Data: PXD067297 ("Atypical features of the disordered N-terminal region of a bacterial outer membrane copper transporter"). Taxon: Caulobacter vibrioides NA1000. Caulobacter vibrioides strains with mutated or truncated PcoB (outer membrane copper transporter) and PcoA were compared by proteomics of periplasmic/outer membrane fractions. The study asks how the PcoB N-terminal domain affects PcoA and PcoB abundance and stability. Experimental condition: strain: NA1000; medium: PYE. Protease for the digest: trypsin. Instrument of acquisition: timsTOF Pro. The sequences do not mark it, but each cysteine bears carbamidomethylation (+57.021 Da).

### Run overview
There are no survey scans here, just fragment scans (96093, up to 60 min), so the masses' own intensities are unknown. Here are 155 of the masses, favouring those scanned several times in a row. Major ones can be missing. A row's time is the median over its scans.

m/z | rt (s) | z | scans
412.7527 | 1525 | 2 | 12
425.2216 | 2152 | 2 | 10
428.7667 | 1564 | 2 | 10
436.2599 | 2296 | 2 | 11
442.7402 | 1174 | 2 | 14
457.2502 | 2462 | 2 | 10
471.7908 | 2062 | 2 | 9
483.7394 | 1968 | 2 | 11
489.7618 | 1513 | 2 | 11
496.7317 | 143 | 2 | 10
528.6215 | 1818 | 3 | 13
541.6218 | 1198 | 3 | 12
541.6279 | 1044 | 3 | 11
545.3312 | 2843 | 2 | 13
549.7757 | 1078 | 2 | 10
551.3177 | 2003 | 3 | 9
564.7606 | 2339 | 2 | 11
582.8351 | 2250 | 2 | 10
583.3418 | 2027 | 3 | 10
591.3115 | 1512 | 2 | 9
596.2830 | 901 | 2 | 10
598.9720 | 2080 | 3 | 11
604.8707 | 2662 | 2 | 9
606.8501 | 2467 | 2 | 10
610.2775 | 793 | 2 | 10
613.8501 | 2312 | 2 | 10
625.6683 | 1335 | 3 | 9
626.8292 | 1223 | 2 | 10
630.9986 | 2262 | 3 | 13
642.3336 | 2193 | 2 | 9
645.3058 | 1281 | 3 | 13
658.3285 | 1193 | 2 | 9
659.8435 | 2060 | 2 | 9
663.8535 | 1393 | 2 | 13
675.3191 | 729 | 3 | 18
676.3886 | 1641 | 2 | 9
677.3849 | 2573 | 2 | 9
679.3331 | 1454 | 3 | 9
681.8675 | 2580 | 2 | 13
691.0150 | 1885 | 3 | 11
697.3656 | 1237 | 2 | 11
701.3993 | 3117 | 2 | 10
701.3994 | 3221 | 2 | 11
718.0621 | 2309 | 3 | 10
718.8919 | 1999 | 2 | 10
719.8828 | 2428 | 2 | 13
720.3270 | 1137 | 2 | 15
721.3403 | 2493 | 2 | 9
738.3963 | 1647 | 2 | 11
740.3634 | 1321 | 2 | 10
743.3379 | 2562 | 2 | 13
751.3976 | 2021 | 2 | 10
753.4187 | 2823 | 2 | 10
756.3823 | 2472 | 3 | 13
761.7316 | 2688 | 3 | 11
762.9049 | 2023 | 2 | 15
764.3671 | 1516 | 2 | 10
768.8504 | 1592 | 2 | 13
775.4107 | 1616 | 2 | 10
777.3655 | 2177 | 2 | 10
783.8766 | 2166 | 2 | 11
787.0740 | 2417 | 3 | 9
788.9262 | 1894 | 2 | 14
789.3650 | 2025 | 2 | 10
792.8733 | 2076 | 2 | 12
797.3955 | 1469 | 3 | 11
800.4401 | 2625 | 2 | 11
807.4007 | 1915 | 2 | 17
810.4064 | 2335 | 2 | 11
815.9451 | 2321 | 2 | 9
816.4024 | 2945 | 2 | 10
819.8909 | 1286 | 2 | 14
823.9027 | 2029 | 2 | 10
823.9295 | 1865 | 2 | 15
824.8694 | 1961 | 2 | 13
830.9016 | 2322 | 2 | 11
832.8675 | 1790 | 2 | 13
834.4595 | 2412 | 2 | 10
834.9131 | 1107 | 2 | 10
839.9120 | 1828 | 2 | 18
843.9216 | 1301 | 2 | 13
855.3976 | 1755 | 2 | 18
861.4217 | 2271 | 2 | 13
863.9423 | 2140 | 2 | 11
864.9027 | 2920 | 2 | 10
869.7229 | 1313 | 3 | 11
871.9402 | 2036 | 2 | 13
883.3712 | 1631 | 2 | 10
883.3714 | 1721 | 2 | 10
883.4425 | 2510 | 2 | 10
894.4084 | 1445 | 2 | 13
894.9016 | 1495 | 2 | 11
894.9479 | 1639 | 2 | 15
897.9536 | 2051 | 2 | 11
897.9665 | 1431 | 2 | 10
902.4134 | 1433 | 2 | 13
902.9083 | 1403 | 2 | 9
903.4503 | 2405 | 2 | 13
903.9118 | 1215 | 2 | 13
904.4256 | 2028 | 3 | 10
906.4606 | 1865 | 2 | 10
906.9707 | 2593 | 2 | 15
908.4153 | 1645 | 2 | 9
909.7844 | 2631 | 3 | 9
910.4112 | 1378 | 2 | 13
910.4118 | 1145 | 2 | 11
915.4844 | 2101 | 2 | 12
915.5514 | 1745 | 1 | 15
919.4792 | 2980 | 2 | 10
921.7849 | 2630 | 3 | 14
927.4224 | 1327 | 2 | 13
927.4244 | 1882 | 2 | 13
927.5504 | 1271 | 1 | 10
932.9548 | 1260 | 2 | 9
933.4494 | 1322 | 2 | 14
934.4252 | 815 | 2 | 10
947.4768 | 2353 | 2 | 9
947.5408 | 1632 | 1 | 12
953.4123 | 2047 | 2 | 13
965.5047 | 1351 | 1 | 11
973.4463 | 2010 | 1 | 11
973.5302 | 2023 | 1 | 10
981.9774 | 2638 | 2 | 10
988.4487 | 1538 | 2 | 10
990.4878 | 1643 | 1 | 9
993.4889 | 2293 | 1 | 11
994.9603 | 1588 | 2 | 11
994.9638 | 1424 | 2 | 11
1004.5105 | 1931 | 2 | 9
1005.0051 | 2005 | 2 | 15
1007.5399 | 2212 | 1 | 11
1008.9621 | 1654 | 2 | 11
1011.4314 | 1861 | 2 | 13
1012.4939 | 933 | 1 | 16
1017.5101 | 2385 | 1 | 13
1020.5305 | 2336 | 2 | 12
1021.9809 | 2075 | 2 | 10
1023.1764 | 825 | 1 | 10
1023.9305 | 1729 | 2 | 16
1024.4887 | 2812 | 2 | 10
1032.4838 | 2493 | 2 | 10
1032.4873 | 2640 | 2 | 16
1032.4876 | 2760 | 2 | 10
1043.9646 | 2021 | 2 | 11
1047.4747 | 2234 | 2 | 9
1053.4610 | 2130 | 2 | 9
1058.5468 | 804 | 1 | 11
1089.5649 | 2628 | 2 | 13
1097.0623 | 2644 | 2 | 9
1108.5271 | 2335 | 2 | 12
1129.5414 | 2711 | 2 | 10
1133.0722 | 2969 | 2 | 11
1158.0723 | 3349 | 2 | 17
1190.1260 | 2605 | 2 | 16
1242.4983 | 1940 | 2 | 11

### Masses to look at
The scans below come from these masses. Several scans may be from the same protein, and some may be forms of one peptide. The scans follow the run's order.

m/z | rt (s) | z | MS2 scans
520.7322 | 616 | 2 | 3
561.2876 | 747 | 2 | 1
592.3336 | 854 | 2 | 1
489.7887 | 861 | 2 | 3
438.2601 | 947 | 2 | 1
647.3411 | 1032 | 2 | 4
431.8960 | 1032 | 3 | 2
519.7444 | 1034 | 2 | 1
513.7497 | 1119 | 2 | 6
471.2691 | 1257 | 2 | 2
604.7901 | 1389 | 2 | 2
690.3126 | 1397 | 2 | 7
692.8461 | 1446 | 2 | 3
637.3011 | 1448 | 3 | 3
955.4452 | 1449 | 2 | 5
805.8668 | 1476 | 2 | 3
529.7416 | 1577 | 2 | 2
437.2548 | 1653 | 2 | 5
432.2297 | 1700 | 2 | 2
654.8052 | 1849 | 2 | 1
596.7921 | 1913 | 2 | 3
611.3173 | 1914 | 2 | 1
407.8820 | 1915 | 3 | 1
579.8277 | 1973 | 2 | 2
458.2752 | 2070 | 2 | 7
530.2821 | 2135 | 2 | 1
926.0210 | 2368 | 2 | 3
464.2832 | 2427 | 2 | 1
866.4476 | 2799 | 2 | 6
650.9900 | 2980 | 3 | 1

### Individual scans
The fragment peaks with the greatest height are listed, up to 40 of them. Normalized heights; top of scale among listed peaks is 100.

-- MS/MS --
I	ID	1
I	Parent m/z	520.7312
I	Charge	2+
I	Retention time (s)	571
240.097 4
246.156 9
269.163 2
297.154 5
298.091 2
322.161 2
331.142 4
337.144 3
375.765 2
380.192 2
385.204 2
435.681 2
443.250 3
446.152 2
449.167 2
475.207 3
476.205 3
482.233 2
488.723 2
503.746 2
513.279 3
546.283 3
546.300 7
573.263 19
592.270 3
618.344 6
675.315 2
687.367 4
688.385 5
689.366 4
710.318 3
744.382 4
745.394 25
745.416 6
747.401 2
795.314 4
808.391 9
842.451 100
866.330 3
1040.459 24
Possible sequences:
  GICHPDDAR (99%)
Source protein: Lactate 2-monooxygenase (CCNA_01462, A0A0H3C9F1)
Annotation: y2 246.156 | y4 476.205 | y5 573.263 | y6 710.318 | y7^2 435.681 | b3 331.142 | b7 795.314 | b8 866.330 | precursor 1040.459
Likely also present: AQPGAAATAQR (2+), giving b3 297.154 | y5 546.300 | y8 745.394 | y9 842.451

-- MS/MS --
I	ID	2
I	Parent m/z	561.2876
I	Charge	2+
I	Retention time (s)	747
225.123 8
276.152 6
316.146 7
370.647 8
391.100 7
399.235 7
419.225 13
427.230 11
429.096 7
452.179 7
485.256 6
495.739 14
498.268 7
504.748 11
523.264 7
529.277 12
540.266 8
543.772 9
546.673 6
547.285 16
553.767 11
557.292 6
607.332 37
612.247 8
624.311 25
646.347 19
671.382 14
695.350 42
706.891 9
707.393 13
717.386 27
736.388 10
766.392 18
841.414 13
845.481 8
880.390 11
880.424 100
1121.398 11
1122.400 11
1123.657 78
Possible sequences:
  IQNAATGQYR (99%)
Source protein: DUF4198 domain-containing protein (CCNA_03157, A0A0H3CE32)
Annotation: y4 523.264 | y5 624.311 | y6 695.350 | y7 766.392 | y8 880.424 | y9^2 504.748 | b4 427.230 | b5 498.268 | y9-H2O^2 495.739 | b2-NH3 225.123 | a4 399.235

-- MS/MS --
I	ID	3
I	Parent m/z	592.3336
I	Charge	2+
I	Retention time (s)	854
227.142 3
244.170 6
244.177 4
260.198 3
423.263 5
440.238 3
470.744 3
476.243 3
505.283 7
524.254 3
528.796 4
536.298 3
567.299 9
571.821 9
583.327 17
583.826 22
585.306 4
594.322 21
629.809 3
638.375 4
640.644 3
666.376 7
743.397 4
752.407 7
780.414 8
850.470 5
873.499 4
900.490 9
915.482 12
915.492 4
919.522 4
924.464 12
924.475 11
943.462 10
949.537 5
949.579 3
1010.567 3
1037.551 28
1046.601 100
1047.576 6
Possible sequences:
  HPVRPSSYLK (99%)
Source protein: Aminopeptidase N (pepN, P37893)
Annotation: y2 260.198 | y3 423.263 | y7 850.470 | y8 949.537 | y9 1046.601 | b8 924.464 | b9 1037.551 | b7-H2O 743.397 | precursor-H2O^2 583.327 | precursor-NH3^2 583.826

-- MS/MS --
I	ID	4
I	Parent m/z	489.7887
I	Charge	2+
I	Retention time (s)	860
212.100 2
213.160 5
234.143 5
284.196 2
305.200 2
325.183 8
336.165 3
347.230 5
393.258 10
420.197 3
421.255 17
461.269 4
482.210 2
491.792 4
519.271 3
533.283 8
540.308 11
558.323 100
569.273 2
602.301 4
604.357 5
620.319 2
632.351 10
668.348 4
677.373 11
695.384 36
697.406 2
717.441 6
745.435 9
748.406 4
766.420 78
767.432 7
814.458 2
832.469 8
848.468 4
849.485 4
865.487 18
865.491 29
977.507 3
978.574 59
Possible sequences:
  IVAHPNLSK (99%)
Source protein: Aminopeptidase N (pepN, P37893)
Annotation: y2 234.143 | y3 347.230 | y4 461.269 | y5 558.323 | y6 695.384 | y7 766.420 | y8 865.487 | b2 213.160 | b3 284.196 | b4 421.255 | b6 632.351 | b7 745.435 | b8 832.469 | y5-H2O 540.308 | y6-H2O 677.373 | y7-H2O 748.406 | y8-NH3 848.468 | b8-H2O 814.458 | a4 393.258 | a6 604.357 | a7 717.441 | precursor 978.574 | int(AHPN) 420.197

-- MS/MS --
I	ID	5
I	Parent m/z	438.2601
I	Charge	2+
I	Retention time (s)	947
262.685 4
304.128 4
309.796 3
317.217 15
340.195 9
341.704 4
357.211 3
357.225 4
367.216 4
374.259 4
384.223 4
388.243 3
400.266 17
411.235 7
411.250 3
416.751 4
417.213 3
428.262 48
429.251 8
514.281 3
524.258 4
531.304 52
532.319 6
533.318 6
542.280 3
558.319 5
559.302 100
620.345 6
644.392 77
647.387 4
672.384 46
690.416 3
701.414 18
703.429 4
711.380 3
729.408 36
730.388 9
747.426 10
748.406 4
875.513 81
Possible sequences:
  RVTAMLGK (99%)
Source protein: Rrf2 family protein (CCNA_00131, A0A0H3C5A0)
Annotation: y3 317.217 | y6 620.345 | b3 357.225 | b4 428.262 | b5 559.302 | b6 672.384 | b7 729.408 | b3-NH3 340.195 | b4-NH3 411.235 | b5-NH3 542.280 | a4 400.266 | a5 531.304 | a6 644.392 | a7 701.414 | precursor-H2O^2 429.251 | precursor 875.513 | int(TAML) 417.213

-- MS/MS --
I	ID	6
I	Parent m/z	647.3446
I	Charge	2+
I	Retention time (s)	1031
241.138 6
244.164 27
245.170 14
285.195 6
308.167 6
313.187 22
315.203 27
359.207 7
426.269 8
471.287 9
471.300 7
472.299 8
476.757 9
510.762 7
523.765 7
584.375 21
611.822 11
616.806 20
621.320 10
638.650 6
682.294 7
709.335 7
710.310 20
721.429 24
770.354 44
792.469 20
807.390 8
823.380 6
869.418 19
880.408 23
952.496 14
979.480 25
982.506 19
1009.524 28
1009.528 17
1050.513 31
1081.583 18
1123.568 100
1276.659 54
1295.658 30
Possible sequences:
  AVNGCAHLGVAPK (90%)
Source protein: Rrf2 family protein (CCNA_00131, A0A0H3C5A0)
Annotation: y2 244.164 | y3 315.203 | y5 471.287 | y6 584.375 | y7 721.429 | y8 792.469 | y9 952.496 | y9^2 476.757 | y10 1009.524 | y11 1123.568 | y12^2 611.822 | b7 710.310 | b8 823.380 | b9 880.408 | b10 979.480 | b11 1050.513

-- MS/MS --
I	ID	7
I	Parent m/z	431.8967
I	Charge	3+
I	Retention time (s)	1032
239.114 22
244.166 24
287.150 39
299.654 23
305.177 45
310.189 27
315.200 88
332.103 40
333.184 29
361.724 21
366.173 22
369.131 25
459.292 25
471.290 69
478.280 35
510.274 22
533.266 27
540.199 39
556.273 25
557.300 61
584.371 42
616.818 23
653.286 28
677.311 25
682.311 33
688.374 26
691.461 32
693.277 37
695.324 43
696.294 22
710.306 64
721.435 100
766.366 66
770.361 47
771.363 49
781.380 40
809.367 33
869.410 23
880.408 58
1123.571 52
Same neutral mass as scan 6, in a different charge state and at about the same time. Shared peaks include that scan's b7, b9, y2, y3, y5, y6, y7 and y11.
Possible sequences:
  AVNGCAHLGVAPK (99%)
Source protein: Rrf2 family protein (CCNA_00131, A0A0H3C5A0)
Annotation: y2 244.166 | y3 315.200 | y5 471.290 | y6 584.371 | y7 721.435 | y11 1123.571 | b7 710.306 | b9 880.408 | b7-NH3 693.277 | a7 682.311 | int(NGC) 332.103 | int(CAH) 369.131

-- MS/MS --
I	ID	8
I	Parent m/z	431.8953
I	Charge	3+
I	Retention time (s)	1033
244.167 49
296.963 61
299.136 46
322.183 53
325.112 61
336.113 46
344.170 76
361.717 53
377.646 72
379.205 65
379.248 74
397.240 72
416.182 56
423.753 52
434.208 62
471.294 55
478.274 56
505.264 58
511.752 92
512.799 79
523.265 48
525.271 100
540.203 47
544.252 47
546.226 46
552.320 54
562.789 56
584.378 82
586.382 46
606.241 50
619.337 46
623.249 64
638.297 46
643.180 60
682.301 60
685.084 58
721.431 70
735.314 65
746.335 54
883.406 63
The same precursor as scan 7 and at about the same time. Recurring here: scan 7's y2, y5, y6 and y7.
Possible sequences:
  AVNGCAHLGVAPK (90%)
Source protein: Rrf2 family protein (CCNA_00131, A0A0H3C5A0)
Annotation: y2 244.167 | y5 471.294 | y6 584.378 | y7 721.431 | y10^2 505.264 | y4-NH3 397.240

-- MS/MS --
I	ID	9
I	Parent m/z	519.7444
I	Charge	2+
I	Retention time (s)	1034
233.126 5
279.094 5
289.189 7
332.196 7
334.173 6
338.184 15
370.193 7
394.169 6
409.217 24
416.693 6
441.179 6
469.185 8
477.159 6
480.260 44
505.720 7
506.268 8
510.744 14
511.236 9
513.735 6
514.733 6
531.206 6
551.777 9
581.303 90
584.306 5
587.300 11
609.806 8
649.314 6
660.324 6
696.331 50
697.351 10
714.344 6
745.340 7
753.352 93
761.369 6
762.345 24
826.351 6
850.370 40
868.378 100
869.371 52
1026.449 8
Possible sequences:
  GLDGDTAAYR (99%)
Source protein: ECF RNA polymerase sigma factor SigF (sigF, A0A0H3CCX2)
Annotation: y2 338.184 | y3 409.217 | y4 480.260 | y5 581.303 | y6 696.331 | y7 753.352 | y8 868.378 | y8-H2O 850.370 | precursor-H2O^2 510.744 | precursor-NH3^2 511.236

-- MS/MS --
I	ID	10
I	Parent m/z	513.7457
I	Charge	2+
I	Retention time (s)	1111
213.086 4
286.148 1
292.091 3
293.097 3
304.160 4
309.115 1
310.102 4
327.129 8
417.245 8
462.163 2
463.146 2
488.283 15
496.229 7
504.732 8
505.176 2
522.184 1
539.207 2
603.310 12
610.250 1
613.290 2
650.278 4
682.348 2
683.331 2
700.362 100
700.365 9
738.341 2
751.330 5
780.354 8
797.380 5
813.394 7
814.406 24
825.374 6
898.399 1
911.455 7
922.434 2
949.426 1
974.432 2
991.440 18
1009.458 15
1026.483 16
Possible sequences:
  DPNPDALER (99%)
Source protein: Aminopeptidase N (pepN, P37893)
Annotation: y2 304.160 | y3 417.245 | y4 488.283 | y5 603.310 | y6 700.362 | y7 814.406 | y8 911.455 | b2 213.086 | b3 327.129 | b5 539.207 | b6 610.250 | y2-H2O 286.148 | y6-H2O 682.348 | y6-NH3 683.331 | y7-NH3 797.380 | b3-H2O 309.115 | b3-NH3 310.102 | b5-NH3 522.184 | precursor-H2O^2 504.732 | precursor 1026.483

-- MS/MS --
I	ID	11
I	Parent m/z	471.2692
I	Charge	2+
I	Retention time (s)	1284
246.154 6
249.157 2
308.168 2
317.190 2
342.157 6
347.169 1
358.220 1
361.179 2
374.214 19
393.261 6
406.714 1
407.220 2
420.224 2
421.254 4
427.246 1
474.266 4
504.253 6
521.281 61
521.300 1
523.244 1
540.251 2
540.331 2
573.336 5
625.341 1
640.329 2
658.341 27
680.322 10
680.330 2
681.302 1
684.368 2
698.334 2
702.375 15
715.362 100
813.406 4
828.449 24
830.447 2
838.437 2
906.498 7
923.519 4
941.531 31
Possible sequences:
  LLGHFGAAR (99%)
Source protein: Aminopeptidase N (pepN, P37893)
Annotation: y2 246.154 | y3 317.190 | y4 374.214 | y5 521.281 | y6 658.341 | y7 715.362 | y8 828.449 | b4 421.254 | b6 625.341 | y5-NH3 504.253 | y7-NH3 698.334 | a4 393.261 | precursor 941.531 | int(LGH) 308.168 | int(GHF) 342.157 | int(FGAA) 347.169
Likely also present: LQEVIDAR (2+), giving y3 361.179 | y4 474.266 | y5 573.336 | y6 702.375

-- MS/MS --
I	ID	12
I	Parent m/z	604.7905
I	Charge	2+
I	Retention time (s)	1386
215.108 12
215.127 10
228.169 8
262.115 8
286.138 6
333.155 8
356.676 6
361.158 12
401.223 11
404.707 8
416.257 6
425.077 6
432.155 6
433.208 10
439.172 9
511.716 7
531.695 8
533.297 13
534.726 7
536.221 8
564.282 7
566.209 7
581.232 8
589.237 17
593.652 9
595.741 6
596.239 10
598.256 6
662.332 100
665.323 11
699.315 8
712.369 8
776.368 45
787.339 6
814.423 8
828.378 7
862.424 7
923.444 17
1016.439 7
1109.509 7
Possible sequences:
  VDAFNPM[Oxidation]TAAR (90%)
Source protein: Aminopeptidase N (pepN, P37893)
Annotation: y6 662.332 | y7 776.368 | y8 923.444 | y10 1109.509 | b3 286.138 | b4 433.208 | b10-H2O 1016.439 | int(AFN) 333.155

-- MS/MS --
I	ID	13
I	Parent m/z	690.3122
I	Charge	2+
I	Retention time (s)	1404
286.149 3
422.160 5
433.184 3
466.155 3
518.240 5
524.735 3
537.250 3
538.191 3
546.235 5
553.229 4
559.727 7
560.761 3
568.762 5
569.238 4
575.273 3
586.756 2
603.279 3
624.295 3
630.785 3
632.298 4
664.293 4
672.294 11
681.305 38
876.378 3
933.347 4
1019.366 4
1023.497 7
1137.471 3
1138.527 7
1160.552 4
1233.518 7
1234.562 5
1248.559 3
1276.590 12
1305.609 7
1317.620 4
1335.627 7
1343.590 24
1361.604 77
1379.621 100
Possible sequences: unassigned

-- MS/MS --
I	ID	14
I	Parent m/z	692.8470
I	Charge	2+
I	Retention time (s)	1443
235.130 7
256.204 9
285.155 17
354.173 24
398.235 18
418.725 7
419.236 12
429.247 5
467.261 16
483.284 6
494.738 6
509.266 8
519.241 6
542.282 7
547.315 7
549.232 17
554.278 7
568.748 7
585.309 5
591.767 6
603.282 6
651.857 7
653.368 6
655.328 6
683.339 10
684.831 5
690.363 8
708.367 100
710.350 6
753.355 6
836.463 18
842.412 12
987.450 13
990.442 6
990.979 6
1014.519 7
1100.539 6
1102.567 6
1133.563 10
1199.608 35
Possible sequences: unassigned

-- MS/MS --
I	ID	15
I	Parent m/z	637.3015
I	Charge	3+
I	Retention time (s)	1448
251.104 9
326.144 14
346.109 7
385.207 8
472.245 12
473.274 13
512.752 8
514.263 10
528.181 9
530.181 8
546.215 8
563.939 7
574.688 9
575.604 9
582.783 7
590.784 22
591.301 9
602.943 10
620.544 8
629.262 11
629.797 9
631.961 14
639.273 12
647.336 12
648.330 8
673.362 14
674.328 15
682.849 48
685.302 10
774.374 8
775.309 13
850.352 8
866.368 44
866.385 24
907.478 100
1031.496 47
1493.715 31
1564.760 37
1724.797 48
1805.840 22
Possible sequences:
  NACAEALSADPHAENLAR (99%)
Source protein: Aminopeptidase N (pepN, P37893)
Annotation: y4 473.274 | y6 673.362 | y8 907.478 | y11^2 590.784 | y12^2 647.336 | y13^2 682.849 | y14 1493.715 | y15 1564.760 | y16 1724.797 | y16^3 575.604 | y13-NH3^2 674.328 | y15-NH3^2 774.374 | b5-H2O 528.181 | int(AEAL) 385.207

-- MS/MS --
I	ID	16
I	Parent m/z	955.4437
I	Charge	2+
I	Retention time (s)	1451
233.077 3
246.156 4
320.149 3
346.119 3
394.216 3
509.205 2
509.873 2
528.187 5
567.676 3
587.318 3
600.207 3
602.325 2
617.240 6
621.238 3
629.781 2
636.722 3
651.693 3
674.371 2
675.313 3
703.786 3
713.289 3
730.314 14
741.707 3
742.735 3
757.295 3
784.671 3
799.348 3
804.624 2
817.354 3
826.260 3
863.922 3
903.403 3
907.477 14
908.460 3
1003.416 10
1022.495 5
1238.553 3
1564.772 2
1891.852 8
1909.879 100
Possible sequences:
  NACAEALSADPHAENLAR (90%)
Source protein: Aminopeptidase N (pepN, P37893)
Annotation: y2 246.156 | y5 602.325 | y8 907.477 | y9 1022.495 | y15 1564.772 | b3 346.119 | b6 617.240 | b7 730.314 | b8 817.354 | b10 1003.416 | b5-H2O 528.187 | b6-NH3 600.207 | b7-NH3 713.289 | b8-H2O 799.348 | precursor 1909.879

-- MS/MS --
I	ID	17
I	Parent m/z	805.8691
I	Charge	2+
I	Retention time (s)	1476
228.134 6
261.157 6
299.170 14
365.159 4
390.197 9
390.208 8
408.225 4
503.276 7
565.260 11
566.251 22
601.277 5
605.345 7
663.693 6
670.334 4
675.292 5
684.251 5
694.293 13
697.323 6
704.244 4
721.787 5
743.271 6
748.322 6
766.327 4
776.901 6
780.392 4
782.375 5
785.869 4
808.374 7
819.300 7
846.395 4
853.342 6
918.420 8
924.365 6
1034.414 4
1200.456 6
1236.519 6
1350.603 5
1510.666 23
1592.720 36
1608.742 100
Possible sequences: unknown

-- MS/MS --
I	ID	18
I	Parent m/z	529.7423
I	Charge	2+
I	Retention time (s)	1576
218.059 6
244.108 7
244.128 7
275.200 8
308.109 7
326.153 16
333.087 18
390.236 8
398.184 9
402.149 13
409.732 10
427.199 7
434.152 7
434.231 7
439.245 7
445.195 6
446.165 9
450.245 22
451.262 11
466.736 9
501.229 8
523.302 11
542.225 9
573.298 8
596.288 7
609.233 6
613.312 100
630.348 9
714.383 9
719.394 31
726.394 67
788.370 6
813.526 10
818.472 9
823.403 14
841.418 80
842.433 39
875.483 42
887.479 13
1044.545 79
Possible sequences:
  GCDLYFQR (99%)
Source protein: Aminopeptidase N (pepN, P37893)
Annotation: y3 450.245 | y4 613.312 | y5 726.394 | y6 841.418 | y7^2 501.229 | b2 218.059 | b3 333.087 | b4 446.165 | b5 609.233 | y4-NH3 596.288 | y6-H2O 823.403

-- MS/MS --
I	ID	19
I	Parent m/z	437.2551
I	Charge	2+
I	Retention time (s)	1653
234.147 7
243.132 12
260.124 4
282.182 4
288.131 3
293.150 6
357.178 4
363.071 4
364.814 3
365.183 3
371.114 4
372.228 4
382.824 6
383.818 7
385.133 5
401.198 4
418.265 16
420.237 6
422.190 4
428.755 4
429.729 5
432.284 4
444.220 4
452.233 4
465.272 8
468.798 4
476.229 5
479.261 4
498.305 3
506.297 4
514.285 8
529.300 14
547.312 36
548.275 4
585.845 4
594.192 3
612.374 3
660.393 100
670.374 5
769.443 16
Possible sequences:
  NVLELASK (98%)
Source protein: Aminopeptidase N (pepN, P37893)
Annotation: y2 234.147 | y4 418.265 | y5 547.312 | y6 660.393 | y5-H2O 529.300 | int(LE) 243.132

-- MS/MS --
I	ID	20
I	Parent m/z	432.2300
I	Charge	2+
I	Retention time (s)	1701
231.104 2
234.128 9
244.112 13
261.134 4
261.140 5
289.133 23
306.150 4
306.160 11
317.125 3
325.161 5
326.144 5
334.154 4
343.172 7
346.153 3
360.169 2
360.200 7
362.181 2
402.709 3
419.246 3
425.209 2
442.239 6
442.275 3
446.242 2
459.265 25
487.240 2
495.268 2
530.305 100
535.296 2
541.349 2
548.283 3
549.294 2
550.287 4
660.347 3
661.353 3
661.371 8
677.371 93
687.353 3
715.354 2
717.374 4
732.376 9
Possible sequences:
  WFAVQGR (99%)
Source protein: Aminopeptidase N (pepN, P37893)
Annotation: y3 360.200 | y4 459.265 | y5 530.305 | y6 677.371 | b2 334.154 | y3-NH3 343.172 | y4-NH3 442.239 | y6-NH3 660.347 | a2 306.160 | int(FAVQ) 446.242

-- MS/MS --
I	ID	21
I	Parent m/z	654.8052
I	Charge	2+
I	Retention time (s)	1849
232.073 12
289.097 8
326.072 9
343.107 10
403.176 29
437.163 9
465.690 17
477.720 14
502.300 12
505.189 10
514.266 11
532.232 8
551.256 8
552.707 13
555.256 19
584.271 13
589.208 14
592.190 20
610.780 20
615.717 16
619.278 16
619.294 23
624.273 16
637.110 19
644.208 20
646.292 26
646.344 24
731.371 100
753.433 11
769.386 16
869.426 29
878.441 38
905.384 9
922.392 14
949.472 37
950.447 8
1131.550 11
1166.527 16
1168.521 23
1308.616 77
Possible sequences:
  AAGCAFNDIVDR (99%)
Source protein: 4-hydroxybenzoate octaprenyltransferase (ubiA, A0A0H3CBU3)
Annotation: y4 502.300 | y6 731.371 | y7 878.441 | y8 949.472 | y9^2 555.256 | y10 1166.527 | y11^2 619.278 | y11-NH3^2 610.780 | precursor-NH3^2 646.292 | int(AGC) 289.097

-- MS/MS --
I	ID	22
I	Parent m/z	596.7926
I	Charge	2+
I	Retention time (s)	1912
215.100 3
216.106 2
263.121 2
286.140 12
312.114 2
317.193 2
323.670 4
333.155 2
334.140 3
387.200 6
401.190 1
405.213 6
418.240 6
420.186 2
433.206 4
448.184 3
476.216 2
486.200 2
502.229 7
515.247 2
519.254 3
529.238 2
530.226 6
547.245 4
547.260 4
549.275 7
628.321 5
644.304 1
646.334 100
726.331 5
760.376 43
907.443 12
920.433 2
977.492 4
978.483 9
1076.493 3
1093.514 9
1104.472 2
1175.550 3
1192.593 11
Against scan 12, this peptide measures about 16.00 Da lighter. The peaks in common include that scan's b3 and b4. Moved by the same mass: that scan's y6 to 646.334, y7 to 760.376, y8 to 907.443, y10 to 1093.514.
Possible sequences:
  VDAFNPMTAAR (99%)
Source protein: Aminopeptidase N (pepN, P37893)
Annotation: y3 317.193 | y4 418.240 | y5 549.275 | y6 646.334 | y6^2 323.670 | y7 760.376 | y8 907.443 | y9 978.483 | y10 1093.514 | y10^2 547.260 | b2 215.100 | b3 286.140 | b4 433.206 | b5 547.245 | b6 644.304 | y6-H2O 628.321 | y10-NH3 1076.493 | b5-H2O 529.238 | b5-NH3 530.226 | a4 405.213 | a5 519.254 | int(AFN) 333.155 | int(DAF) 334.140 | int(DAFN) 448.184

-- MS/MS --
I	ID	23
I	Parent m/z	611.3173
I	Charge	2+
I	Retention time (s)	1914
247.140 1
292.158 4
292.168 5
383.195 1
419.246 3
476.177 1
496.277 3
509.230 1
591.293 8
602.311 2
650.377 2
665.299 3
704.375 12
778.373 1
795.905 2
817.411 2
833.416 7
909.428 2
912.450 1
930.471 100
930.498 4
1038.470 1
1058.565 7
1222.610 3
Possible sequences:
  YKPELGDLMR (99%)
Source protein: Aminopeptidase N (pepN, P37893)
Annotation: y3 419.246 | y5 591.293 | y6 704.375 | y7 833.416 | y8 930.471 | y9 1058.565 | b2 292.168 | precursor-H2O^2 602.311

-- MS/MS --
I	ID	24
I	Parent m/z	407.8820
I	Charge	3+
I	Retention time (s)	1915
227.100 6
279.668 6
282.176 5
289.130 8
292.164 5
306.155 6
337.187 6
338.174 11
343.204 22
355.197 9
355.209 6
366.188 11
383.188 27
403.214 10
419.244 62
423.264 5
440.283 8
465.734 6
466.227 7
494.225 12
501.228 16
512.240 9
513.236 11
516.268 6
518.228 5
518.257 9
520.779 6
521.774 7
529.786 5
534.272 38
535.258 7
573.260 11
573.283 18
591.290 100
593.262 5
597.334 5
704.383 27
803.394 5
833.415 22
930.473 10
Same neutral mass as scan 23, at another charge and at about the same time. The peaks in common include that scan's b2, y3, y5, y6, y7 and y8.
Possible sequences:
  YKPELGDLMR (99%)
Source protein: Aminopeptidase N (pepN, P37893)
Annotation: y2 306.155 | y3 419.244 | y4 534.272 | y5 591.290 | y6 704.383 | y7 833.415 | y8 930.473 | y8^2 465.734 | y9^2 529.786 | b2 292.164 | b4 518.257 | b7 803.394 | y2-NH3 289.130 | y4-H2O 516.268 | y5-H2O 573.283 | y9-H2O^2 520.779 | b4-NH3 501.228 | int(KPE-H2O) 337.187 | int(KPE) 355.197

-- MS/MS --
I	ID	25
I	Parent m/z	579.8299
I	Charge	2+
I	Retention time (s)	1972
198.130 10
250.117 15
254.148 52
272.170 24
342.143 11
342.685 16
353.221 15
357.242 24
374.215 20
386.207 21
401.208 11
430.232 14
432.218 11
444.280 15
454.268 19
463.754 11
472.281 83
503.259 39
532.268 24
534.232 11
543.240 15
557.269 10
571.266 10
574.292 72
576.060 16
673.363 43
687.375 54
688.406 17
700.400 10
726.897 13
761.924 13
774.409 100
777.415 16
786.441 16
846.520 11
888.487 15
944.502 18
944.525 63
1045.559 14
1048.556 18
Possible sequences:
  LTGLSLAEAGAR (99%)
Source protein: ECF RNA polymerase sigma factor SigF (sigF, A0A0H3CCX2)
Annotation: y4 374.215 | y5 503.259 | y6 574.292 | y7 687.375 | y8 774.409 | y10 944.525 | y11 1045.559 | b5 472.281 | y6-NH3 557.269 | y10-H2O^2 463.754 | b3-H2O 254.148 | b5-H2O 454.268 | a5 444.280

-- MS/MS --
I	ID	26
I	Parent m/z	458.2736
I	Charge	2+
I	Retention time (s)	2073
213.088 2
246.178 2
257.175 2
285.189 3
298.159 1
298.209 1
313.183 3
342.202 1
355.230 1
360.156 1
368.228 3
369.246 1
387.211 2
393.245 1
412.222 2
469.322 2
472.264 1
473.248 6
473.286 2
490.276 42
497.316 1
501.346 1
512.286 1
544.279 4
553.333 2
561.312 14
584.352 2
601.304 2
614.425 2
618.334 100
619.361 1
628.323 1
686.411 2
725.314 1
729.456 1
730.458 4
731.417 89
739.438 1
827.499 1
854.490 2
Possible sequences:
  AILGAPAFR (99%)
Source protein: Aminopeptidase N (pepN, P37893)
Annotation: y4 490.276 | y5 561.312 | y6 618.334 | y7 731.417 | b3 298.209 | b4 355.230 | y4-H2O 472.264 | y4-NH3 473.248 | y6-NH3 601.304

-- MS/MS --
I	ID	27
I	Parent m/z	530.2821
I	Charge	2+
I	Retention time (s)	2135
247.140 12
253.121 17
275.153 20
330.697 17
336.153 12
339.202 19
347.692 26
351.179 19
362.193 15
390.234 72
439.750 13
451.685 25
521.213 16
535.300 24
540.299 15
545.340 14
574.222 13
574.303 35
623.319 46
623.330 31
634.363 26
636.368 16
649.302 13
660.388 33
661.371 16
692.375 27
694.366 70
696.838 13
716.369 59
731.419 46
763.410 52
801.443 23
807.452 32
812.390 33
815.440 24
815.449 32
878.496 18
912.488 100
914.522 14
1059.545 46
Possible sequences:
  FPVAAHALAY (99%)
Source protein: Rrf2 family protein (CCNA_00131, A0A0H3C5A0)
Annotation: y2 253.121 | y5 574.303 | y7 716.369 | y8 815.440 | y9 912.488 | b6 623.330 | b7 694.366 | b7^2 347.692 | b8 807.452 | b9 878.496 | b9^2 439.750 | int(PVAA) 339.202 | int(AAHA) 351.179

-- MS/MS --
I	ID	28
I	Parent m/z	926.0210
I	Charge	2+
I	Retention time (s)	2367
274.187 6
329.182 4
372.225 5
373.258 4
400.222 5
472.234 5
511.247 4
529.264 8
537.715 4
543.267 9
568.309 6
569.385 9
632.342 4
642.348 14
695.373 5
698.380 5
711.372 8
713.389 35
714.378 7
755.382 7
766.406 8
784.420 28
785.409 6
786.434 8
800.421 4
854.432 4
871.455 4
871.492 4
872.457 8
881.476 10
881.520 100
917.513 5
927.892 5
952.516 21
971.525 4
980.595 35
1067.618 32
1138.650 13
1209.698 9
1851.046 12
Possible sequences:
  AVASAELAASVPTNPVVVR (99%)
Source protein: Rrf2 family protein (CCNA_00131, A0A0H3C5A0)
Annotation: y2 274.187 | y3 373.258 | y5 569.385 | y8 881.520 | y9 980.595 | y10 1067.618 | y11 1138.650 | y12 1209.698 | b4 329.182 | b5 400.222 | b6 529.264 | b7 642.348 | b8 713.389 | b9 784.420 | b10 871.455 | b6-H2O 511.247 | b8-H2O 695.373 | b9-H2O 766.406 | b11-H2O 952.516 | a5 372.225 | precursor-NH3^2 917.513 | precursor 1851.046

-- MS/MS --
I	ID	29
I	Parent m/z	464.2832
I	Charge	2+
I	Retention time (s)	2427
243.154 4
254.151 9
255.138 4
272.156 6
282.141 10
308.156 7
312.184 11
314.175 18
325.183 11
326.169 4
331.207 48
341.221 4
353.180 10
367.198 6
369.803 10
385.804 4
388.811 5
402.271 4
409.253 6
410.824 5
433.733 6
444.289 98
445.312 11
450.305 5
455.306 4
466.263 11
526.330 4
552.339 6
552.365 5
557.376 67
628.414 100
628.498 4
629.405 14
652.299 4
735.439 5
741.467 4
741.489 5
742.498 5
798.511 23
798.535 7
Possible sequences:
  EGLALLGVR (99%)
Source protein: ECF RNA polymerase sigma factor SigF (sigF, A0A0H3CCX2)
Annotation: y3 331.207 | y4 444.289 | y5 557.376 | y6 628.414 | y7 741.489 | y8 798.511 | y3-NH3 314.175 | b3-H2O 282.141 | b4-H2O 353.180 | b5-H2O 466.263 | b8-H2O 735.439 | a3 272.156

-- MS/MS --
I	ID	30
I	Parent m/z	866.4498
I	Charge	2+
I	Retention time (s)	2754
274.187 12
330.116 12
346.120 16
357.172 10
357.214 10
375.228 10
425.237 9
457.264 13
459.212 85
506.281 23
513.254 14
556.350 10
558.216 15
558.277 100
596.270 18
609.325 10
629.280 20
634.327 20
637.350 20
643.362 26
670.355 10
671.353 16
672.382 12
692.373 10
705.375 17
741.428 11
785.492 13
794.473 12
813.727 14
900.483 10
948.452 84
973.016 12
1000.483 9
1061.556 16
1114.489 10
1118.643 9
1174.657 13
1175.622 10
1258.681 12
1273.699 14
Possible sequences:
  DTEIVLLDQAQMTVR (99%)
Source protein: Aminopeptidase N (pepN, P37893)
Annotation: y2 274.187 | y3 375.228 | y4 506.281 | y5 634.327 | y6 705.375 | y8 948.452 | y9 1061.556 | y11 1273.699 | y11^2 637.350 | b3 346.120 | b4 459.212 | b5 558.277 | b6 671.353 | a6 643.362

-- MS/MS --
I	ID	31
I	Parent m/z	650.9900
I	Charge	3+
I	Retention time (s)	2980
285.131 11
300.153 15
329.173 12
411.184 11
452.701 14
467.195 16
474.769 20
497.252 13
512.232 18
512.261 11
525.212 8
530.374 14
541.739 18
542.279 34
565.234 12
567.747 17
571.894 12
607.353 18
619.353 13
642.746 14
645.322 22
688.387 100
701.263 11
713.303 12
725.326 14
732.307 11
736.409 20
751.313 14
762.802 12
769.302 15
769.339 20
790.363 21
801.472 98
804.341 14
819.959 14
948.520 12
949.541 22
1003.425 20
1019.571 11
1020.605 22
Possible sequences:
  FHDPSGAGYAFLADEILK (90%)
Source protein: Aminopeptidase N (pepN, P37893)
Annotation: y6 688.387 | y7 801.472 | y8^2 474.769 | y9 1019.571 | b2 285.131 | b8 769.339 | b10 1003.425 | b14^2 725.326 | b8-H2O 751.313 | precursor-NH3^3 645.322 | int(LAD) 300.153

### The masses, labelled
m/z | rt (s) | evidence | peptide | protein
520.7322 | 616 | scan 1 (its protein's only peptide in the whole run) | GICHPDDAR | Lactate 2-monooxygenase (A0A0H3C9F1) (rests on one peptide)
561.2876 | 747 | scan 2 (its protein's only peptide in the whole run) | IQNAATGQYR | DUF4198 domain-containing protein (A0A0H3CE32) (rests on one peptide)
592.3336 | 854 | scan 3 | HPVRPSSYLK | pepN
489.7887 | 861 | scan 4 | IVAHPNLSK | pepN
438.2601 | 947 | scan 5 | RVTAMLGK | Rrf2 family protein (A0A0H3C5A0)
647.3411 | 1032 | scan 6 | AVNGCAHLGVAPK | Rrf2 family protein (A0A0H3C5A0)
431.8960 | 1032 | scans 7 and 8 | AVNGCAHLGVAPK | Rrf2 family protein (A0A0H3C5A0)
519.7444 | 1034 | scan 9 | GLDGDTAAYR | sigF
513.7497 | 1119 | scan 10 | DPNPDALER | pepN
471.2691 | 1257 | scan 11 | LLGHFGAAR | pepN
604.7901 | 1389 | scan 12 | VDAFNPM[Oxidation]TAAR | pepN
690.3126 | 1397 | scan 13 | unknown | -
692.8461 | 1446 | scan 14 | unknown | -
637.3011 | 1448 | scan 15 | NACAEALSADPHAENLAR | pepN
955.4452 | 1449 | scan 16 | NACAEALSADPHAENLAR | pepN
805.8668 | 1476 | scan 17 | unknown | -
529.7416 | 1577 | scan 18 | GCDLYFQR | pepN
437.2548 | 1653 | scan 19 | NVLELASK | pepN
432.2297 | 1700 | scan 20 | WFAVQGR | pepN
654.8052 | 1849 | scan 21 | AAGCAFNDIVDR | ubiA
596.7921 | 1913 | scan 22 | VDAFNPMTAAR | pepN
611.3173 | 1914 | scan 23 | YKPELGDLMR | pepN
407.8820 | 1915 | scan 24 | YKPELGDLMR | pepN
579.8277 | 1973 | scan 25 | LTGLSLAEAGAR | sigF
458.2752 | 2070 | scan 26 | AILGAPAFR | pepN
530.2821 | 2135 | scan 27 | FPVAAHALAY | Rrf2 family protein (A0A0H3C5A0)
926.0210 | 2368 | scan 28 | AVASAELAASVPTNPVVVR | Rrf2 family protein (A0A0H3C5A0)
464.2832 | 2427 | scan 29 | EGLALLGVR | sigF
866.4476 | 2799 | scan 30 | DTEIVLLDQAQMTVR | pepN
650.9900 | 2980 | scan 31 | FHDPSGAGYAFLADEILK | pepN

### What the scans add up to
- Scans 3, 4, 10, 11, 12, 15, 16, 18, 19, 20, 22, 23, 24, 26, 30 and 31: 13 peptides of Aminopeptidase N (pepN, P37893). These scans cover residues 364-373, 395-403, 405-412, 501-515, 675-701, 742-757, 790-818, 829-838 and 844-860 of its 863 residues.
- Scans 5, 6, 7, 8, 27 and 28: 4 peptides of Rrf2 family protein (CCNA_00131, A0A0H3C5A0). These scans cover residues 7-16, 28-54 and 85-97 of its 140 residues.
- Scans 9, 25 and 29: 3 peptides of ECF RNA polymerase sigma factor SigF (sigF, A0A0H3CCX2). These scans cover residues 15-33 and 140-151 of its 179 residues.